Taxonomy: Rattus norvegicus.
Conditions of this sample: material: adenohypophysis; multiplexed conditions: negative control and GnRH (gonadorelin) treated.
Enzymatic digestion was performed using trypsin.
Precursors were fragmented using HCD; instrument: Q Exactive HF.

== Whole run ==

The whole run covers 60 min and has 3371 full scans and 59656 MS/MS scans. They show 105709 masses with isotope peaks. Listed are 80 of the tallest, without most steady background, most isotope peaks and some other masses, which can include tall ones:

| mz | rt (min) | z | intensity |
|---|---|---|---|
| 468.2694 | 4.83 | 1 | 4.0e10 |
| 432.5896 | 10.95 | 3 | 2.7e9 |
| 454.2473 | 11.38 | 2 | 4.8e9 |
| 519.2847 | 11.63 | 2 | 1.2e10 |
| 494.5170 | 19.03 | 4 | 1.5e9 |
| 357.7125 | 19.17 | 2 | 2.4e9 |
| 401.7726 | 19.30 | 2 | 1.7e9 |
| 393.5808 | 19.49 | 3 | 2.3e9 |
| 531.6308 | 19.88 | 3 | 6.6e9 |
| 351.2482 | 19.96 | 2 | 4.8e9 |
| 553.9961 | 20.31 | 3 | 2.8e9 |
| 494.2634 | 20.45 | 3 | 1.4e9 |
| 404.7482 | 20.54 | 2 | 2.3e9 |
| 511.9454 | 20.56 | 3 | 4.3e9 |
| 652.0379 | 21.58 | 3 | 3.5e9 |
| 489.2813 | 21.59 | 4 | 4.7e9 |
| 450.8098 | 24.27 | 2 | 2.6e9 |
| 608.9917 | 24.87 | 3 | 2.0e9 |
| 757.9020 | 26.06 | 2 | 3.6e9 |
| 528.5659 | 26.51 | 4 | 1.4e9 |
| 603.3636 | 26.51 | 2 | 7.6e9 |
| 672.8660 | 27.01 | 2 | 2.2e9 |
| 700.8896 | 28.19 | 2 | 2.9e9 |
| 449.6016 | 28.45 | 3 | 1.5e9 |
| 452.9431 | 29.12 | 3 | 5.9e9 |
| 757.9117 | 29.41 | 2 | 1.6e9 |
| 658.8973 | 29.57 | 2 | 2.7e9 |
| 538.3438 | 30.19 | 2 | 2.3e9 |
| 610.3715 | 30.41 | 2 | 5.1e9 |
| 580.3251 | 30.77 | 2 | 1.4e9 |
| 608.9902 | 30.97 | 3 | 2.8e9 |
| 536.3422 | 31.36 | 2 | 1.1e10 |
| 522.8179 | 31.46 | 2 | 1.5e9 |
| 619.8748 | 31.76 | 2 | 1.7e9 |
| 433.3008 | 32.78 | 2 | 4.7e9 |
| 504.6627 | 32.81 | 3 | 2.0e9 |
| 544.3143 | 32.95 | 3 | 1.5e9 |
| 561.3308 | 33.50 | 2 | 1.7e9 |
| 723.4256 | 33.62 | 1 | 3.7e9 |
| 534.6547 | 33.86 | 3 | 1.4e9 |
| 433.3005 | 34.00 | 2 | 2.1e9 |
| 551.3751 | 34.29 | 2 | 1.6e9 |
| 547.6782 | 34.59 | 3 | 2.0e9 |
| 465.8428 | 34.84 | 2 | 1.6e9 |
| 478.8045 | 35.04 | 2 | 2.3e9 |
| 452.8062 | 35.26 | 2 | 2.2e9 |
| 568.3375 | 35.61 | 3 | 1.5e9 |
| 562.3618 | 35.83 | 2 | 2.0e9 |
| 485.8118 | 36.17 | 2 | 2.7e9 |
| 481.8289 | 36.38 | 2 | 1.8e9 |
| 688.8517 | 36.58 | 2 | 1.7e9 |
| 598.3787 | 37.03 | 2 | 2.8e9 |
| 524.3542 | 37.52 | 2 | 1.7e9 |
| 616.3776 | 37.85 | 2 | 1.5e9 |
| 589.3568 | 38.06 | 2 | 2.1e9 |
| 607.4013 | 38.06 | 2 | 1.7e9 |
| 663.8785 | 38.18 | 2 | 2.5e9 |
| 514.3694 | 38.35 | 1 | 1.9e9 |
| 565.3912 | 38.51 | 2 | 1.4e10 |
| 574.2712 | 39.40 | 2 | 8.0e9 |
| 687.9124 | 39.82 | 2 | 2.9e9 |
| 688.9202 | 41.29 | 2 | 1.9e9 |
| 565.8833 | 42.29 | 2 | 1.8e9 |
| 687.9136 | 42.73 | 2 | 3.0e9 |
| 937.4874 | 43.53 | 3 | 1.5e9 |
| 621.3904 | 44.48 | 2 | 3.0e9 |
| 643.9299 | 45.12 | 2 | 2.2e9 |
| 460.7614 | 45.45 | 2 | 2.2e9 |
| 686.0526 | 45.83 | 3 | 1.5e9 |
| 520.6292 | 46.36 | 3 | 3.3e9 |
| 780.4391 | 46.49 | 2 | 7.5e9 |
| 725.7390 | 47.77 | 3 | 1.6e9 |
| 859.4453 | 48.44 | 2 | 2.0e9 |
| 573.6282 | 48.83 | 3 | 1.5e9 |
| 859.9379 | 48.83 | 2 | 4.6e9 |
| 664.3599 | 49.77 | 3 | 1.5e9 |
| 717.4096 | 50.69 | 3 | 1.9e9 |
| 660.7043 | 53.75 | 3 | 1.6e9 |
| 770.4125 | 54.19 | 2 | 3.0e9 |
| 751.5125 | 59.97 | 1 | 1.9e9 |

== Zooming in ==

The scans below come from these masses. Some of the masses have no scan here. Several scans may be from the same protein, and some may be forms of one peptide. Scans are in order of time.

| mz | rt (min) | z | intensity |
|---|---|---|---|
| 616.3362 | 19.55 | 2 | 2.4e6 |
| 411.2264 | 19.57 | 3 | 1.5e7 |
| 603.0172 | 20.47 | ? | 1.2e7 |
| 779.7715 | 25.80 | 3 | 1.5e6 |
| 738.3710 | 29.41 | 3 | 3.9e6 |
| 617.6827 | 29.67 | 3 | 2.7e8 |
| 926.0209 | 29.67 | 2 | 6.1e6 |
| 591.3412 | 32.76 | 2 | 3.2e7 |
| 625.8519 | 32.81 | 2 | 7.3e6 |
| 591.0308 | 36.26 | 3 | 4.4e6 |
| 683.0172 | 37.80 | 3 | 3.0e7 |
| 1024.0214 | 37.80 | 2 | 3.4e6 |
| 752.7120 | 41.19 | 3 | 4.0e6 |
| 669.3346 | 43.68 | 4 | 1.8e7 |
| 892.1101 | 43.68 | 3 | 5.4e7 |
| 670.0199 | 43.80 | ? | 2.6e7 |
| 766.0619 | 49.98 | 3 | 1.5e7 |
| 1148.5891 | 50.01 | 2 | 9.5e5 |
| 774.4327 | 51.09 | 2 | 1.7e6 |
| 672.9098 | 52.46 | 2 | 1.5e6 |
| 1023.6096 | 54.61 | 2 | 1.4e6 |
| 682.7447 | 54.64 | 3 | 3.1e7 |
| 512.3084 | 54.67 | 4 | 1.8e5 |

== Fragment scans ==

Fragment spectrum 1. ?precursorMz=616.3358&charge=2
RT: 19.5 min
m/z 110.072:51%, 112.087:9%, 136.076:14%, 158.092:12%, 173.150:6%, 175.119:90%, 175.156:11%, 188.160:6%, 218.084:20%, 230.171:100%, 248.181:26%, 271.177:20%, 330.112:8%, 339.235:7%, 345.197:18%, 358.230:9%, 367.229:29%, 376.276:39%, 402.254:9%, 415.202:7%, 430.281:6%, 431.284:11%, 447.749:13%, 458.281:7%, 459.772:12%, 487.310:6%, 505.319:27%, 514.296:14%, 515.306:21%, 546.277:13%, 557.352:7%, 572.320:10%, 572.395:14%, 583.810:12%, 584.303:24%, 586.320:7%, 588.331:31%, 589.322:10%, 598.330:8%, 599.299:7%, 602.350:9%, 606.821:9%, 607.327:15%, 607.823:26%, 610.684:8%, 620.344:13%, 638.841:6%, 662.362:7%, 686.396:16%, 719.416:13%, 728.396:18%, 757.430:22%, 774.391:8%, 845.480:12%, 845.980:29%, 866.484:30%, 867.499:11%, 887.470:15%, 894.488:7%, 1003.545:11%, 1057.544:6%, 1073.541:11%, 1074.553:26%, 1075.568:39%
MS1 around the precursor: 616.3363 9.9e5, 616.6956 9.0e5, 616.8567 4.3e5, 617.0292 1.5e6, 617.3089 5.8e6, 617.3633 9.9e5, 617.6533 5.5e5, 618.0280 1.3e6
Assignments:
y1 +R: 175.119
y4 +AHY: 546.277
y6 +VE: 774.391
y7 +I: 887.470
b1 +(+229.16)-D: 345.197
b2 +I: 458.281
b3 +V: 557.352
b4 +E: 686.396
b5 +A: 757.430
b6 +H: 894.488
b6++: 447.749
b7 +Y: 1057.544
y1-NH3: 158.092
a2: 430.281
p-H2O++: 607.327
p-NH3++: 607.823
imm(H): 110.072
imm(R-NH3): 112.087
imm(Y): 136.076
whole tag: 230.171
Putative IDs:
1) (+229.16)-DIVEAHYR 0.99

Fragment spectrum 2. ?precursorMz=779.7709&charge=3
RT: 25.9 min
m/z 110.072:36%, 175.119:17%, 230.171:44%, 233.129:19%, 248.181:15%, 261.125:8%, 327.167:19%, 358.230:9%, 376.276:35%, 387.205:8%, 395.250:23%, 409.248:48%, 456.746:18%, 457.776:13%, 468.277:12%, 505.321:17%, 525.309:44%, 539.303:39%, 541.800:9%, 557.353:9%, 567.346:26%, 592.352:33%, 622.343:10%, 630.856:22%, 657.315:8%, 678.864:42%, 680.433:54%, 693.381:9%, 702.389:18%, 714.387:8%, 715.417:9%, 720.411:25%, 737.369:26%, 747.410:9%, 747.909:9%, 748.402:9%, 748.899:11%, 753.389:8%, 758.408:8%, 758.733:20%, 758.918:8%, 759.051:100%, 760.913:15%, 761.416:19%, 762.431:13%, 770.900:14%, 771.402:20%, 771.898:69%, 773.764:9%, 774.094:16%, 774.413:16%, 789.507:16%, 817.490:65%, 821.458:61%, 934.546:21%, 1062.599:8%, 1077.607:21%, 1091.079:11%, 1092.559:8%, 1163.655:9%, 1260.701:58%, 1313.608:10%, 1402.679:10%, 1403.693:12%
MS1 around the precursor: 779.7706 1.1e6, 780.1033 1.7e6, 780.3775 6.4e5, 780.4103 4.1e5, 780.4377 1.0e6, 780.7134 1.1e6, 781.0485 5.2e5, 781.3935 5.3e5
Assignments:
y1 +K(+229.16): 376.276
y2 +E: 505.321
y3 +S: 592.352
y4 +Q: 720.411
y5 +T: 821.458
y6 +I: 934.546
y7 +Q: 1062.599
y8 +T: 1163.655
y9 +P: 1260.701
y9++: 630.856
y11++ +PY: 760.913
b2 +(+229.16)-TH: 468.277
b3 +V: 567.346
b4 +L: 680.433
b5 +H: 817.490
b5++: 409.248
b6++ +P: 457.776
b7 +Y: 1077.607
b7++: 539.303
b10++ +PTQ: 702.389
y9-NH3++: 622.343
b10-H2O++: 693.381
p-H2O+++: 773.764
p-NH3+++: 774.094
int PY-CO: 233.129
int PY: 261.125
int PTQ: 327.167
imm(H): 110.072
whole tag: 230.171
y11++ iso1: 761.416
Putative IDs:
1) (+229.16)-THVLHPYPTQITQSEK(+229.16) 0.99

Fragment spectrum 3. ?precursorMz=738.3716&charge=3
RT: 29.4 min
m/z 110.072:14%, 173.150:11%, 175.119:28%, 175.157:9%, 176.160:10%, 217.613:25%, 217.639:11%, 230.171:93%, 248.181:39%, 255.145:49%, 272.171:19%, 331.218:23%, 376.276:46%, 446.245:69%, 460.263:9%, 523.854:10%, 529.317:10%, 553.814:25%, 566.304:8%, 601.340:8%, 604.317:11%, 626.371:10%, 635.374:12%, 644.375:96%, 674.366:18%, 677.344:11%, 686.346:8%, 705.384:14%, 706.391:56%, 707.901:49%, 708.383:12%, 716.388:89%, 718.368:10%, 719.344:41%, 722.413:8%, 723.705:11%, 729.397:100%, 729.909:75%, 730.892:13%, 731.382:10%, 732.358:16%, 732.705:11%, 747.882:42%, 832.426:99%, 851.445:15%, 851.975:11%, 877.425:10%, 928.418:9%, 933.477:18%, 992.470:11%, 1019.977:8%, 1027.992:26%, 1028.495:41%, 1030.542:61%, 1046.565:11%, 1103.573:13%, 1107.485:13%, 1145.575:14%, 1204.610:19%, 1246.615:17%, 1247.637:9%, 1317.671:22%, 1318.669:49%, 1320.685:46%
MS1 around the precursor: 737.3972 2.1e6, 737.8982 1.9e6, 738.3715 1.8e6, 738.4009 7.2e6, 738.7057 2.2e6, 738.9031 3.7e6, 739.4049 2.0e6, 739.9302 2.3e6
Assignments:
y1 +K(+229.16): 376.276
y3 +MQ: 635.374
y5 +SE: 851.445
y7++ +RV: 553.814
y10++ +LC(+57.02)D: 747.882
y13++ +GSD: 877.425
b1 +(+229.16)-T: 331.218
b2 +E: 460.263
b4 +GS: 604.317
b5 +D: 719.344
b6 +L: 832.426
b7 +C(+57.02): 992.470
b8 +D: 1107.485
y6-NH3: 933.477
y8-NH3: 1204.610
p-H2O+++: 732.358
p-NH3+++: 732.705
whole tag: 230.171
Putative IDs:
1) (+229.16)-TEGSDLC(+57.02)DRVSEMQK(+229.16) 0.99

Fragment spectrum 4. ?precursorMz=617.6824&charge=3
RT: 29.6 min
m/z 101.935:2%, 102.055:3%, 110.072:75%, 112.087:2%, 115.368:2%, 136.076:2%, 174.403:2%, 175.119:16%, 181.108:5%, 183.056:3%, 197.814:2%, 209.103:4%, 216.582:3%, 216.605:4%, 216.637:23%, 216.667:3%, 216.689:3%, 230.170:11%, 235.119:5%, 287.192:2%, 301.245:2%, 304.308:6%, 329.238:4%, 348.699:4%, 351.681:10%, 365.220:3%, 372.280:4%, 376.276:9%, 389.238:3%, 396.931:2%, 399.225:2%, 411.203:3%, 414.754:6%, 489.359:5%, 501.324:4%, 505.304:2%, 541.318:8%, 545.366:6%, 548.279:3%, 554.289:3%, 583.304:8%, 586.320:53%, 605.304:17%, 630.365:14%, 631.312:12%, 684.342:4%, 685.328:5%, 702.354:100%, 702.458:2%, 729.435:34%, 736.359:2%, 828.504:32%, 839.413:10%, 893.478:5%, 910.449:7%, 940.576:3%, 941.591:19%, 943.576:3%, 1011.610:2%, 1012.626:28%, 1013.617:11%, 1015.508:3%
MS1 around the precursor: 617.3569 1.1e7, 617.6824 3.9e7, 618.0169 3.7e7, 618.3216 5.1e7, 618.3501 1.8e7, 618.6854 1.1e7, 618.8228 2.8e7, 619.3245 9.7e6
Assignments:
y1 +R: 175.119
y6: 548.279
y7 +G: 605.304
y8 +P: 702.354
y8++: 351.681
y9 +H: 839.413
y10 +A: 910.449
b1 +(+229.16)-V: 329.238
b3 +TA: 501.324
b4 +E: 630.365
b5 +V: 729.435
b6 +V: 828.504
b7 +L: 941.591
b8 +A: 1012.626
y8-H2O: 684.342
y8-NH3: 685.328
y9-H2O++: 411.203
a1: 301.245
int AH-CO: 181.108
int AH: 209.103
int HP: 235.119
int AEVV: 399.225
imm(E): 102.055
imm(H): 110.072
imm(R-NH3): 112.087
whole tag: 230.170
Putative IDs:
1) (+229.16)-VTAEVVLAHPGGGSTAR 0.99

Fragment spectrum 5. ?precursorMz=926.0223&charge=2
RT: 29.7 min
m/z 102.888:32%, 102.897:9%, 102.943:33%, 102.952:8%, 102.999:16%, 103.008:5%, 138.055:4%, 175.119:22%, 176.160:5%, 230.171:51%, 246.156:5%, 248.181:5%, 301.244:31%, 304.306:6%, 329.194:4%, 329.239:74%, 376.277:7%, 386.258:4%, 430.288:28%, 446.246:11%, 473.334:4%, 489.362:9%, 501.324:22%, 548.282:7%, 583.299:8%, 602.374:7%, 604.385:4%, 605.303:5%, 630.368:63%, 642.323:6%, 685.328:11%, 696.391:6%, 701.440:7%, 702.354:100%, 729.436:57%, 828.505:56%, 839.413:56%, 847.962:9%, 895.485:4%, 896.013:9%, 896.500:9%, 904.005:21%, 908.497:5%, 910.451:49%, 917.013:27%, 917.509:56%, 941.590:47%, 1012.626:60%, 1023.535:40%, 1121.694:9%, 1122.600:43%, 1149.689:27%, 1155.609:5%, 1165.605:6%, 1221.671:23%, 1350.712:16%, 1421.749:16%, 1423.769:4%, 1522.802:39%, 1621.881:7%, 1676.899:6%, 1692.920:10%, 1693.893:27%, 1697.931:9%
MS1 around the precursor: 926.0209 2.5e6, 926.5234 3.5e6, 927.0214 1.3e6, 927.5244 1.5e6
The same neutral mass as scan 4, in a different charge state and at about the same time. The peaks in common include scan 4's b7, b8, y1, y6, y7, y8, y9 and y10.
Assignments:
y1 +R: 175.119
y2 +A: 246.156
y6: 548.282
y7 +G: 605.303
y8 +P: 702.354
y9 +H: 839.413
y10 +A: 910.451
y11 +L: 1023.535
y12 +V: 1122.600
y13 +V: 1221.671
y14 +E: 1350.712
y15 +A: 1421.749
y16 +T: 1522.802
b1 +(+229.16)-V: 329.239
b2 +T: 430.288
b3 +A: 501.324
b4 +E: 630.368
b5 +V: 729.436
b6 +V: 828.505
b7 +L: 941.590
b8 +A: 1012.626
b9 +H: 1149.689
y3-H2O: 329.194
y8-NH3: 685.328
a1: 301.244
a3: 473.334
a4: 602.374
a5: 701.440
a9: 1121.694
p-H2O++: 917.013
p-NH3++: 917.509
whole tag: 230.171
Putative IDs:
1) (+229.16)-VTAEVVLAHPGGGSTAR 0.99

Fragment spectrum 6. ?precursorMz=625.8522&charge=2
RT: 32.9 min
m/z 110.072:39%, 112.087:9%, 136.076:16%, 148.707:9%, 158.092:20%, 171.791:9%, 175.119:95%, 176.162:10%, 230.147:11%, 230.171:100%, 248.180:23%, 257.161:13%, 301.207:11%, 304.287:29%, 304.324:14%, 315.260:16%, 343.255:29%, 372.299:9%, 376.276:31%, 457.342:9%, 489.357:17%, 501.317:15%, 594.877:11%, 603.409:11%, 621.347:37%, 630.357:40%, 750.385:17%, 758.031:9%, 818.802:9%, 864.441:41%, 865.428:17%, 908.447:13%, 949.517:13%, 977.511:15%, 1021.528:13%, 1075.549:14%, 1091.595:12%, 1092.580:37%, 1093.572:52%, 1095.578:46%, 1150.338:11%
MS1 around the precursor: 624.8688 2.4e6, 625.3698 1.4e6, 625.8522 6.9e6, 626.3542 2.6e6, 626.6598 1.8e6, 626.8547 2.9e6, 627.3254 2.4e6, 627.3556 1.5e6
Assignments:
y1 +R: 175.119
y4 +NIV: 501.317
y5 +E: 630.357
y7 +YD: 908.447
b1 +(+229.16)-L: 343.255
b3 +YD: 621.347
b4 +E: 750.385
b5 +N: 864.441
b6 +I: 977.511
y1-NH3: 158.092
y2-NH3: 257.161
a1: 315.260
a6: 949.517
imm(R-NH3): 112.087
imm(Y): 136.076
whole tag: 230.171
Putative IDs:
1) (+229.16)-LYDENIVR 0.99

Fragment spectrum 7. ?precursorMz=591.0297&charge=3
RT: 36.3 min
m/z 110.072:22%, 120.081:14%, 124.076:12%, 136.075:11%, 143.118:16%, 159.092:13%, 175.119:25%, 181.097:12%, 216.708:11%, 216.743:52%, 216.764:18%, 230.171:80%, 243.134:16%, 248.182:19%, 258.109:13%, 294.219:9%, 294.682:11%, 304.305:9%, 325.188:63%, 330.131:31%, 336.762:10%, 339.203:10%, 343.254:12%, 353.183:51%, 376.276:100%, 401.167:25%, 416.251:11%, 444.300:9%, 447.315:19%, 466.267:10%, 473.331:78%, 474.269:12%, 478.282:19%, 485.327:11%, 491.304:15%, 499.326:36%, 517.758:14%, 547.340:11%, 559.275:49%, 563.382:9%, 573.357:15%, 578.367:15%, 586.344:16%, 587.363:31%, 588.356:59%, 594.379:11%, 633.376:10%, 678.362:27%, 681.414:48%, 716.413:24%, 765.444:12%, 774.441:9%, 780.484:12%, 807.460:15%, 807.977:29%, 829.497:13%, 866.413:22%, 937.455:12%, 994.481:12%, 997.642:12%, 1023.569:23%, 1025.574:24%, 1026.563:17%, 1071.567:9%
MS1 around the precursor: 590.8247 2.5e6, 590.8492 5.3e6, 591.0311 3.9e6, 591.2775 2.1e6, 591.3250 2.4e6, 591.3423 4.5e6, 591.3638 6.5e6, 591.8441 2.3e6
Assignments:
y1 +K(+229.16): 376.276
y2 +D: 491.304
y3 +P: 588.356
y3++: 294.682
y4 +W: 774.441
y7 +PAE: 1071.567
b1++ +(+229.16)-K(+229.16): 294.219
b5: 997.642
b5++: 499.326
imm(W): 159.092
whole tag: 230.171
Putative IDs:
1) (+229.16)-K(+229.16)LPAEWPDK(+229.16) 0.99

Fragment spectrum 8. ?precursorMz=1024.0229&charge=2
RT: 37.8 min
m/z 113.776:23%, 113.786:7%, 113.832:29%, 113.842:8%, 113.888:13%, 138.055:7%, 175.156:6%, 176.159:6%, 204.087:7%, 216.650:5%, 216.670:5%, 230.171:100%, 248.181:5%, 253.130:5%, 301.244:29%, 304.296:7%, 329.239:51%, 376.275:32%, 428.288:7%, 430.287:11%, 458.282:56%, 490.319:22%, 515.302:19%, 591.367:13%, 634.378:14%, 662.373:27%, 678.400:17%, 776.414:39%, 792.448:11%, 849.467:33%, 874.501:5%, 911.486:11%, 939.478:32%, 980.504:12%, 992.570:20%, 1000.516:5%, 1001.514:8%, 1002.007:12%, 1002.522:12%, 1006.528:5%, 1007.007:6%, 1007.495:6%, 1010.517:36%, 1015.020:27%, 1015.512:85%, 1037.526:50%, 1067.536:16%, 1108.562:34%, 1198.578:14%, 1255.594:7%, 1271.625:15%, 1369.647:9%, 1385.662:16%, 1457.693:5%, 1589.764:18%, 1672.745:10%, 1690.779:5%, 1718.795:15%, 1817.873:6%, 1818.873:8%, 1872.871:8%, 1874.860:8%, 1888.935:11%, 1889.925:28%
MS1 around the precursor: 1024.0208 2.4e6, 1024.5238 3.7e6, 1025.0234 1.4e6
Assignments:
y1 +K(+229.16): 376.275
y2 +N: 490.319
y3 +T: 591.367
y4 +S: 678.400
y5 +N: 792.448
y6 +G: 849.467
y7 +M: 980.504
y8 +G: 1037.526
y9 +A: 1108.562
y10 +Y: 1271.625
y11 +N: 1385.662
y13 +GF: 1589.764
y14 +E: 1718.795
b1 +(+229.16)-V: 329.239
b2 +E: 458.282
b3 +G: 515.302
b4 +F: 662.373
b5 +N: 776.414
b6 +Y: 939.478
b7 +A: 1010.517
b8 +G: 1067.536
b9 +M: 1198.578
b10 +G: 1255.594
b11 +N: 1369.647
a1: 301.244
a2: 430.287
a4: 634.378
a6: 911.486
p-H2O++: 1015.020
p-NH3++: 1015.512
whole tag: 230.171
Putative IDs:
1) (+229.16)-VEGFNYAGMGNSTNK(+229.16) 0.99

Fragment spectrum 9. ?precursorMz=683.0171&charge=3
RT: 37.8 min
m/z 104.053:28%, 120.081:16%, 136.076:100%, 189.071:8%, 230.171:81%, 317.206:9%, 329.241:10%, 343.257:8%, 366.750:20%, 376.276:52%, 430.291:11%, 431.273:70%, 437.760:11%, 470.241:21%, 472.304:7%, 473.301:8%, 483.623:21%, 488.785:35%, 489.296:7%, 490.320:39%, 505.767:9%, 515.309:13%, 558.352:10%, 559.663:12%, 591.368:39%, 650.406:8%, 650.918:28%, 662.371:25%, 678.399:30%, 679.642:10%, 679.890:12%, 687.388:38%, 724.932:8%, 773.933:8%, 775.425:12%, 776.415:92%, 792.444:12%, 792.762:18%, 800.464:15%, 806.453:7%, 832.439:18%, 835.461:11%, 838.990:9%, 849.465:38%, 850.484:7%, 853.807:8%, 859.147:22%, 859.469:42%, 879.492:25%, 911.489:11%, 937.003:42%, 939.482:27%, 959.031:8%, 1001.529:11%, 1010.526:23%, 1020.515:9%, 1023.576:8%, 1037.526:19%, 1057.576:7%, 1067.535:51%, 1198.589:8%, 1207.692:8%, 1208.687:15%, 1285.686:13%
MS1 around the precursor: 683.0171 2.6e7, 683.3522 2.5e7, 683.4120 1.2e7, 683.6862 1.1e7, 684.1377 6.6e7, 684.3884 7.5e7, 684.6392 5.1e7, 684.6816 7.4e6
Same neutral mass as scan 8, in a different charge state and at about the same time. The peaks in common include that scan's b9, y1, y2, y3, y4, y5, y6 and y8.
Assignments:
y1 +K(+229.16): 376.276
y2 +N: 490.320
y3 +T: 591.368
y4 +S: 678.399
y5 +N: 792.444
y6 +G: 849.465
y8 +GM: 1037.526
b1 +(+229.16)-V: 329.241
b3 +EG: 515.309
b4 +F: 662.371
b5 +N: 776.415
b6 +Y: 939.482
b7 +A: 1010.526
b8 +G: 1067.535
b9 +M: 1198.589
y5-NH3: 775.425
y6-NH3: 832.439
a2: 430.291
a6: 911.489
int GM: 189.071
imm(M): 104.053
imm(F): 120.081
imm(Y): 136.076
whole tag: 230.171
Putative IDs:
1) (+229.16)-VEGFNYAGMGNSTNK(+229.16) 0.99

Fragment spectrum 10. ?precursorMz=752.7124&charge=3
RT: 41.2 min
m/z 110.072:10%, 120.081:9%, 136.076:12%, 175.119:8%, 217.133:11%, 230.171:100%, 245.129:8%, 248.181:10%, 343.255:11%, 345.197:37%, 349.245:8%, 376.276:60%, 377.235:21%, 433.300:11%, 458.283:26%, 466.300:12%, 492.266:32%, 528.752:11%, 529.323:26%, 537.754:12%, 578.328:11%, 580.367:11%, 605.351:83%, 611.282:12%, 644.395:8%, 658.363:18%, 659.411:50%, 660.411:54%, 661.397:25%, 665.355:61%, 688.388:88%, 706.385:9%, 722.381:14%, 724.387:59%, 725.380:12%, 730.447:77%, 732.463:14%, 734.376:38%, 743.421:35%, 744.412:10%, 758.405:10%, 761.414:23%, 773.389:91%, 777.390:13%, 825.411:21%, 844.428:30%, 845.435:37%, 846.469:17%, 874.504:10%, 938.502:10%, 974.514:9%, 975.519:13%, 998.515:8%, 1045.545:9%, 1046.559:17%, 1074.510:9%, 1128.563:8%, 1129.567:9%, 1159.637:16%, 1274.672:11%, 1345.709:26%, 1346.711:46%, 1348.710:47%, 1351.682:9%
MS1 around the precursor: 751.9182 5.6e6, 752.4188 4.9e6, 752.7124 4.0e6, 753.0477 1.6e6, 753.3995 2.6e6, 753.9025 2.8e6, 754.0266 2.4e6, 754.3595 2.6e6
Assignments:
y1 +R: 175.119
y5: 611.282
y7 +TI: 825.411
y8 +L: 938.502
b2 +(+229.16)-VH: 466.300
b4 +YE: 758.405
b7 +NN(+0.98)S: 1074.510
b7++: 537.754
y7-CH4SO: 761.414
y8-CH4SO: 874.504
b7-H2O++: 528.752
p++: 1128.563
imm(H): 110.072
imm(F): 120.081
imm(Y): 136.076
whole tag: 230.171
Putative IDs:
1) (+229.16)-VHYENN(+0.98)SPFLTITSM(+15.99)TR 0.30
2) (+229.16)-VHYEN(+0.98)NSPFLTITSM(+15.99)TR 0.20

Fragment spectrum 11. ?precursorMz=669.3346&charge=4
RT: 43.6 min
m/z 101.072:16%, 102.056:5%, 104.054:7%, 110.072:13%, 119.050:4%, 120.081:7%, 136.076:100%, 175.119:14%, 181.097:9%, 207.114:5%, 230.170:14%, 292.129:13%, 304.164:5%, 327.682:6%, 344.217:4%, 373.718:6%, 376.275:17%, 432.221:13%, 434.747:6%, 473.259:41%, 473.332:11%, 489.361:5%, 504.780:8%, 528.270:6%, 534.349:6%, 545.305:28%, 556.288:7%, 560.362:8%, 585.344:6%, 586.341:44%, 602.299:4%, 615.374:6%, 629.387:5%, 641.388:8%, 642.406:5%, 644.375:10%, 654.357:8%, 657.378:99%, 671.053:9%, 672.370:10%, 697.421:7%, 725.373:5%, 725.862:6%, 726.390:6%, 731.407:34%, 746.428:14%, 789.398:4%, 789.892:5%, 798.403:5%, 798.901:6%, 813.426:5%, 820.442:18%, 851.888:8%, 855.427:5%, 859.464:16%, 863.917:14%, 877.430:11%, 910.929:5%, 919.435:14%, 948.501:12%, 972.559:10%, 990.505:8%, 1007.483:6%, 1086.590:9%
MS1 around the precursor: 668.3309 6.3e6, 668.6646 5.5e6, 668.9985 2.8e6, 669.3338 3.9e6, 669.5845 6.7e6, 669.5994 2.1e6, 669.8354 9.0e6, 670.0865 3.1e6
Assignments:
y1 +R: 175.119
y2 +E: 304.164
y3 +Q: 432.221
y4 +L: 545.305
y5 +V: 644.375
y6 +S: 731.407
y7 +Q: 859.464
y9 +NL: 1086.590
y14++: 863.917
b1 +(+229.16)-N: 344.217
b2 +E: 473.259
b3 +L: 586.341
b4 +A: 657.378
b5 +Y: 820.442
b6 +Q: 948.501
b12++: 851.888
y15-NH3++: 919.435
a4: 629.387
int YQ: 292.129
imm(Q): 101.072
imm(E): 102.056
imm(M): 104.054
imm(H): 110.072
imm(Y): 136.076
whole tag: 230.170
Putative IDs:
1) (+229.16)-NELAYQMEQDHNLQSVLQER 0.99

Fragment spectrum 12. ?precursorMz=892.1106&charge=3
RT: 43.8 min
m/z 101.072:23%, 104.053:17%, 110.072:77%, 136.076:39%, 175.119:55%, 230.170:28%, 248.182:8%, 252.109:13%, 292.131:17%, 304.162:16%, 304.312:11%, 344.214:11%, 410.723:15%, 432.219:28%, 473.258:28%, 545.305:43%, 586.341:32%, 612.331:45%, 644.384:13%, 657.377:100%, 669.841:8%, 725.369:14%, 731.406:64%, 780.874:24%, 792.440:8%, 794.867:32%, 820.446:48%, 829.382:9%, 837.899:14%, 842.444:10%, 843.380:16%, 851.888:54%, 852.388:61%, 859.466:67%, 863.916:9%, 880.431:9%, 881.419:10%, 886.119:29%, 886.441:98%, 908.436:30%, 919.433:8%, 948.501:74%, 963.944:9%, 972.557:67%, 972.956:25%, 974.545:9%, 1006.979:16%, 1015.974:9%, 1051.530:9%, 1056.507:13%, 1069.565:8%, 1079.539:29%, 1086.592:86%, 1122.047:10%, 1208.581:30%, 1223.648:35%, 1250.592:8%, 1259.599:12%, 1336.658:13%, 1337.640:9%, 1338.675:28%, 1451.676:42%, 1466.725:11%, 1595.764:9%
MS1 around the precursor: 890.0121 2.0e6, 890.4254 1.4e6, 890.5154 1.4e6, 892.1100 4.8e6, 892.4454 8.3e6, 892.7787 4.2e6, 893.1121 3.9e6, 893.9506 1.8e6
The same neutral mass as scan 11, in a different charge state and at about the same time. Recurring here: that scan's y2, y3, y4, y5, y6, y7, y9 and y14++.
Assignments:
y1 +R: 175.119
y2 +E: 304.162
y3 +Q: 432.219
y4 +L: 545.305
y5 +V: 644.384
y6 +S: 731.406
y7 +Q: 859.466
y8 +L: 972.557
y9 +N: 1086.592
y10 +H: 1223.648
y10++: 612.331
y11 +D: 1338.675
y11++: 669.841
y12 +Q: 1466.725
y13 +E: 1595.764
y14++ +M: 863.916
b1 +(+229.16)-N: 344.214
b2 +E: 473.258
b3 +L: 586.341
b4 +A: 657.377
b5 +Y: 820.446
b6 +Q: 948.501
b7 +M: 1079.539
b8 +E: 1208.581
b9 +Q: 1336.658
b10 +D: 1451.676
b11++ +H: 794.867
b12++ +N: 851.888
b13++ +L: 908.436
b15++ +QS: 1015.974
b17++ +VL: 1122.047
b19++ +QE: 1250.592
y7-NH3: 842.444
y9-NH3: 1069.565
y12-NH3++: 725.369
y15-NH3++: 919.433
b12-NH3++: 843.380
b14-NH3++: 963.944
b15-H2O++: 1006.979
b16-H2O++: 1056.507
p-H2O+++: 886.119
p-NH3+++: 886.441
int HN: 252.109
int YQ: 292.131
imm(Q): 101.072
imm(M): 104.053
imm(H): 110.072
imm(Y): 136.076
whole tag: 230.170
b12++ iso1: 852.388
Putative IDs:
1) (+229.16)-NELAYQMEQDHNLQSVLQER 0.99

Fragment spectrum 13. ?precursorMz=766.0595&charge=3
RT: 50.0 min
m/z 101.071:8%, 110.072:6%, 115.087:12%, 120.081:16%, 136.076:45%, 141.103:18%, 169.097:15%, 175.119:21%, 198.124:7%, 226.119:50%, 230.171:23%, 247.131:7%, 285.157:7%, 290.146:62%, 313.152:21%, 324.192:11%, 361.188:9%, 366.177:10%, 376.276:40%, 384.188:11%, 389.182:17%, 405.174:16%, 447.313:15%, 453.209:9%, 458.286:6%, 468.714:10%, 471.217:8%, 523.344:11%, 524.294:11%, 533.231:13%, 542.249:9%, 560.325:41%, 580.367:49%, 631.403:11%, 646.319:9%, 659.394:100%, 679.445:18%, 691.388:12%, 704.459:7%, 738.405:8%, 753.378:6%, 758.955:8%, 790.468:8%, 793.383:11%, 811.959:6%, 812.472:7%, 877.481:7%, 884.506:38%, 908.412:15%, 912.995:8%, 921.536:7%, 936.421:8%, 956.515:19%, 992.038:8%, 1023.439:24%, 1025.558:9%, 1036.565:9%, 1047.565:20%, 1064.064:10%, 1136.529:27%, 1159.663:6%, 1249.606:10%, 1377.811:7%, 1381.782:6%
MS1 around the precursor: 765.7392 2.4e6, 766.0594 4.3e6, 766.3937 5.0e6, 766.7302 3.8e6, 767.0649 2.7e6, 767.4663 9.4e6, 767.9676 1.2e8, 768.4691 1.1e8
Assignments:
y1 +R: 175.119
y2 +D: 290.146
y3 +N(+0.98): 405.174
y4 +Q: 533.231
y5 +I: 646.319
y6 +F: 793.383
y7 +D: 908.412
y8 +D: 1023.439
y9 +L: 1136.529
y10 +I: 1249.606
b3 +(+229.16)-TTQ: 560.325
b4 +V: 659.394
b6 +PQ: 884.506
b7 +Y: 1047.565
a4: 631.403
int PQ-CO: 198.124
int PQ: 226.119
int PQY: 389.182
imm(Q): 101.071
imm(F): 120.081
imm(Y): 136.076
whole tag: 230.171
Putative IDs:
1) (+229.16)-TTQVPQYILDDFIQN(+0.98)DR 0.99

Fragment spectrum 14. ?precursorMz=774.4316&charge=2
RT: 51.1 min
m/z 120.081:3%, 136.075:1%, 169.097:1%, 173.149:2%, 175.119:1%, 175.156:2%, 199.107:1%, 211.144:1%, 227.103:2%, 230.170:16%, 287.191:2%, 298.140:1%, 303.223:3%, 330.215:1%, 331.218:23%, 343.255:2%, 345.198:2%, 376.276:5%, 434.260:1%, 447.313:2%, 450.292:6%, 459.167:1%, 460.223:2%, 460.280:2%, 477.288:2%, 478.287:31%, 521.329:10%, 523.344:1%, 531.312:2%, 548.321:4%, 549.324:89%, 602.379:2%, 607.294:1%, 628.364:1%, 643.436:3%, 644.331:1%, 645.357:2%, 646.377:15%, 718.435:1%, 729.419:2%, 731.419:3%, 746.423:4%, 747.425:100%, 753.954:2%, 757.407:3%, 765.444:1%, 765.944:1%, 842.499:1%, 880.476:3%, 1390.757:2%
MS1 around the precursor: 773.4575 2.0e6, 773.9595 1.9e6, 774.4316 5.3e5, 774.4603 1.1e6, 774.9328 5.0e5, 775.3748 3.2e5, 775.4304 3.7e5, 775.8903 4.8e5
Assignments:
y1 +K(+229.16): 376.276
y2 +F: 523.344
y5 +TAF: 842.499
b1 +(+229.16)-D: 345.198
b2 +D: 460.223
b3 +F: 607.294
imm(F): 120.081
whole tag: 230.170
Putative IDs:
1) (+229.16)-DDFVTAFFK(+229.16) 0.90

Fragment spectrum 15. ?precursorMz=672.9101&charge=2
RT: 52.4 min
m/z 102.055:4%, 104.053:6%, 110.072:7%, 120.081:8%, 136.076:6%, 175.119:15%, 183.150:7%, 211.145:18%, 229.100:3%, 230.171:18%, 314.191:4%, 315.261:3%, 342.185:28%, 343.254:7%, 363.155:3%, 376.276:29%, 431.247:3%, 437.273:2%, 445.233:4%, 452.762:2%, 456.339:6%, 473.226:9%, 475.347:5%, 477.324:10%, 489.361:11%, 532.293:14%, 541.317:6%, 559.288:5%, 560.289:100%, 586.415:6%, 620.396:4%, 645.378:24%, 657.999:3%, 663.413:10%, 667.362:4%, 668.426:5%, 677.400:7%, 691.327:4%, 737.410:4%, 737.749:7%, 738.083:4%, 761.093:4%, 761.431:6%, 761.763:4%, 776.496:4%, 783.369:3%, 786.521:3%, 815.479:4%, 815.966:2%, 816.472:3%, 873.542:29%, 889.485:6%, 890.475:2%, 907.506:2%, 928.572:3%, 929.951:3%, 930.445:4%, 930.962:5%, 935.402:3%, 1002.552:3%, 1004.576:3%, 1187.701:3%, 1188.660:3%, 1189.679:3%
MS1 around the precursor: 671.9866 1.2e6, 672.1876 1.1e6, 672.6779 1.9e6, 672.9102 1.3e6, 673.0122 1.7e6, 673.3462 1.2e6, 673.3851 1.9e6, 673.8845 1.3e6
Assignments:
y1 +R: 175.119
y5: 677.400
y7 +PD: 889.485
y8 +L: 1002.552
b1 +(+229.16)-L: 343.254
b2 +L: 456.339
b4 +PD: 668.426
b5 +F: 815.479
b6 +L: 928.572
a1: 315.261
imm(E): 102.055
imm(F): 120.081
whole tag: 230.171
Putative IDs:
1) (+229.16)-LLPDFLLER 0.90

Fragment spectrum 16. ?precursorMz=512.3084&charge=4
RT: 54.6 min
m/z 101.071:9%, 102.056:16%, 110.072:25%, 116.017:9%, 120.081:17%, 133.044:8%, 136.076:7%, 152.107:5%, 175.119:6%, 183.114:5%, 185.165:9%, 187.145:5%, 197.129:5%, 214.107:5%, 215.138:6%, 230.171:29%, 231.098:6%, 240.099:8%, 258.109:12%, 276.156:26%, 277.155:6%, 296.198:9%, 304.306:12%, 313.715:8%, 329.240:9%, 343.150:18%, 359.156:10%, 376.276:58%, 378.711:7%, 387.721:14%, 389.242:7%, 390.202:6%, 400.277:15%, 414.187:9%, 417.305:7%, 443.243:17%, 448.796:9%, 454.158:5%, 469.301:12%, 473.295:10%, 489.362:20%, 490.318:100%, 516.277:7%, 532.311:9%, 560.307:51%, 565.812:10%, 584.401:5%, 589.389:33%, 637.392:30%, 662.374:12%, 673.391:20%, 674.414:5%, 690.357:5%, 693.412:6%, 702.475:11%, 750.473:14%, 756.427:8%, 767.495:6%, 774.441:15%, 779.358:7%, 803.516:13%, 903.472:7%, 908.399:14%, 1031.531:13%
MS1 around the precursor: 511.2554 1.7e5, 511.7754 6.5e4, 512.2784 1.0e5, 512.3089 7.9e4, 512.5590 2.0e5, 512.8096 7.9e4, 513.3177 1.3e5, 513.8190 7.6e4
Assignments:
y1 +K(+229.16): 376.276
y2 +N: 490.318
y3 +V: 589.389
y4 +L: 702.475
y5 +T: 803.516
b1 +(+229.16)-V: 329.240
b2 +A: 400.277
b3 +C(+57.02): 560.307
b4 +I: 673.391
b5 +T: 774.441
b6 +E: 903.472
b7 +Q: 1031.531
y2-NH3: 473.295
b5-H2O: 756.427
a3: 532.311
int IT-CO: 187.145
int IT-H2O: 197.129
int IT: 215.138
int TE: 231.098
int EQ-H2O: 240.099
int EQ: 258.109
int TEQ: 359.156
imm(Q): 101.071
imm(E): 102.056
imm(C(cam)): 133.044
whole tag: 230.171
Putative IDs:
1) (+229.16)-VAC(+57.02)ITEQVLTLVNK(+229.16) 0.99

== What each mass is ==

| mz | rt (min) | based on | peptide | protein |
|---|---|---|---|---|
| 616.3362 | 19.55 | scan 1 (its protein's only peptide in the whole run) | (+229.16)-DIVEAHYR | Glul (rests on one peptide) |
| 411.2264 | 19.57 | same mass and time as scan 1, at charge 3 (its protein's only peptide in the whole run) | (+229.16)-DIVEAHYR | Glul (rests on one peptide) |
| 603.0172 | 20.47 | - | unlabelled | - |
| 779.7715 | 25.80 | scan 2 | (+229.16)-THVLHPYPTQITQSEK(+229.16) | Rpn1 |
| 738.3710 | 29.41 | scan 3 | (+229.16)-TEGSDLC(+57.02)DRVSEMQK(+229.16) | Rpn1 |
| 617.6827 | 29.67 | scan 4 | (+229.16)-VTAEVVLAHPGGGSTAR | Rpn1 |
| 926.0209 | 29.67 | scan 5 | (+229.16)-VTAEVVLAHPGGGSTAR | Rpn1 |
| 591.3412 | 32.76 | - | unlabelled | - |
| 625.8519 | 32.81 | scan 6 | (+229.16)-LYDENIVR | Cfap300 |
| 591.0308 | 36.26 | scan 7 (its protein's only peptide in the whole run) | (+229.16)-K(+229.16)LPAEWPDK(+229.16) | Ptgr1 (rests on one peptide) |
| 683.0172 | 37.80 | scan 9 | (+229.16)-VEGFNYAGMGNSTNK(+229.16) | Dhx9 |
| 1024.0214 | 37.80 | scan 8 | (+229.16)-VEGFNYAGMGNSTNK(+229.16) | Dhx9 |
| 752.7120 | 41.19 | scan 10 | (+229.16)-VHYENN(+0.98)SPFLTITSM(+15.99)TR (only a guess) | Rpn1, if the peptide is right |
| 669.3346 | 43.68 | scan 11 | (+229.16)-NELAYQMEQDHNLQSVLQER | Dhx9 |
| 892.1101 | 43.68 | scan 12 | (+229.16)-NELAYQMEQDHNLQSVLQER | Dhx9 |
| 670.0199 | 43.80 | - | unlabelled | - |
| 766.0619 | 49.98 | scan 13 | (+229.16)-TTQVPQYILDDFIQN(+0.98)DR | Dhx9 |
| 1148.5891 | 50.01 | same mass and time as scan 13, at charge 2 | (+229.16)-TTQVPQYILDDFIQN(+0.98)DR | Dhx9 |
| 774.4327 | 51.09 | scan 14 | (+229.16)-DDFVTAFFK(+229.16) | Cfap300 |
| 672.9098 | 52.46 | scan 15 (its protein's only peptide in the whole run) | (+229.16)-LLPDFLLER | Ifrd2 (rests on one peptide) |
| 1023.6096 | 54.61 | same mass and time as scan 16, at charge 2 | (+229.16)-VAC(+57.02)ITEQVLTLVNK(+229.16) | Rpn1 |
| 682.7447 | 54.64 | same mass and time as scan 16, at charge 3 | (+229.16)-VAC(+57.02)ITEQVLTLVNK(+229.16) | Rpn1 |
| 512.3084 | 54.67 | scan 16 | (+229.16)-VAC(+57.02)ITEQVLTLVNK(+229.16) | Rpn1 |

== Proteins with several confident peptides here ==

- Scans 2, 3, 4, 5 and 16: 4 peptides of Dolichyl-diphosphooligosaccharide--protein glycosyltransferase subunit 1 (Rpn1, P07153). These scans cover residues 47-63, 134-149, 473-486 and 537-551 of its 605 residues. Scan 10 may belong here too.
- Scans 6 and 14: 2 peptides of Cilia- and flagella-associated protein 300 (Cfap300, Q68FQ4). These scans cover residues 60-68 and 114-121 of its 267 residues.
- Scans 8, 9, 11, 12 and 13: 3 peptides of ATP-dependent RNA helicase A (Dhx9, A0A8I6ABZ7). These scans cover residues 40-54, 369-388 and 421-437 of its 1392 residues.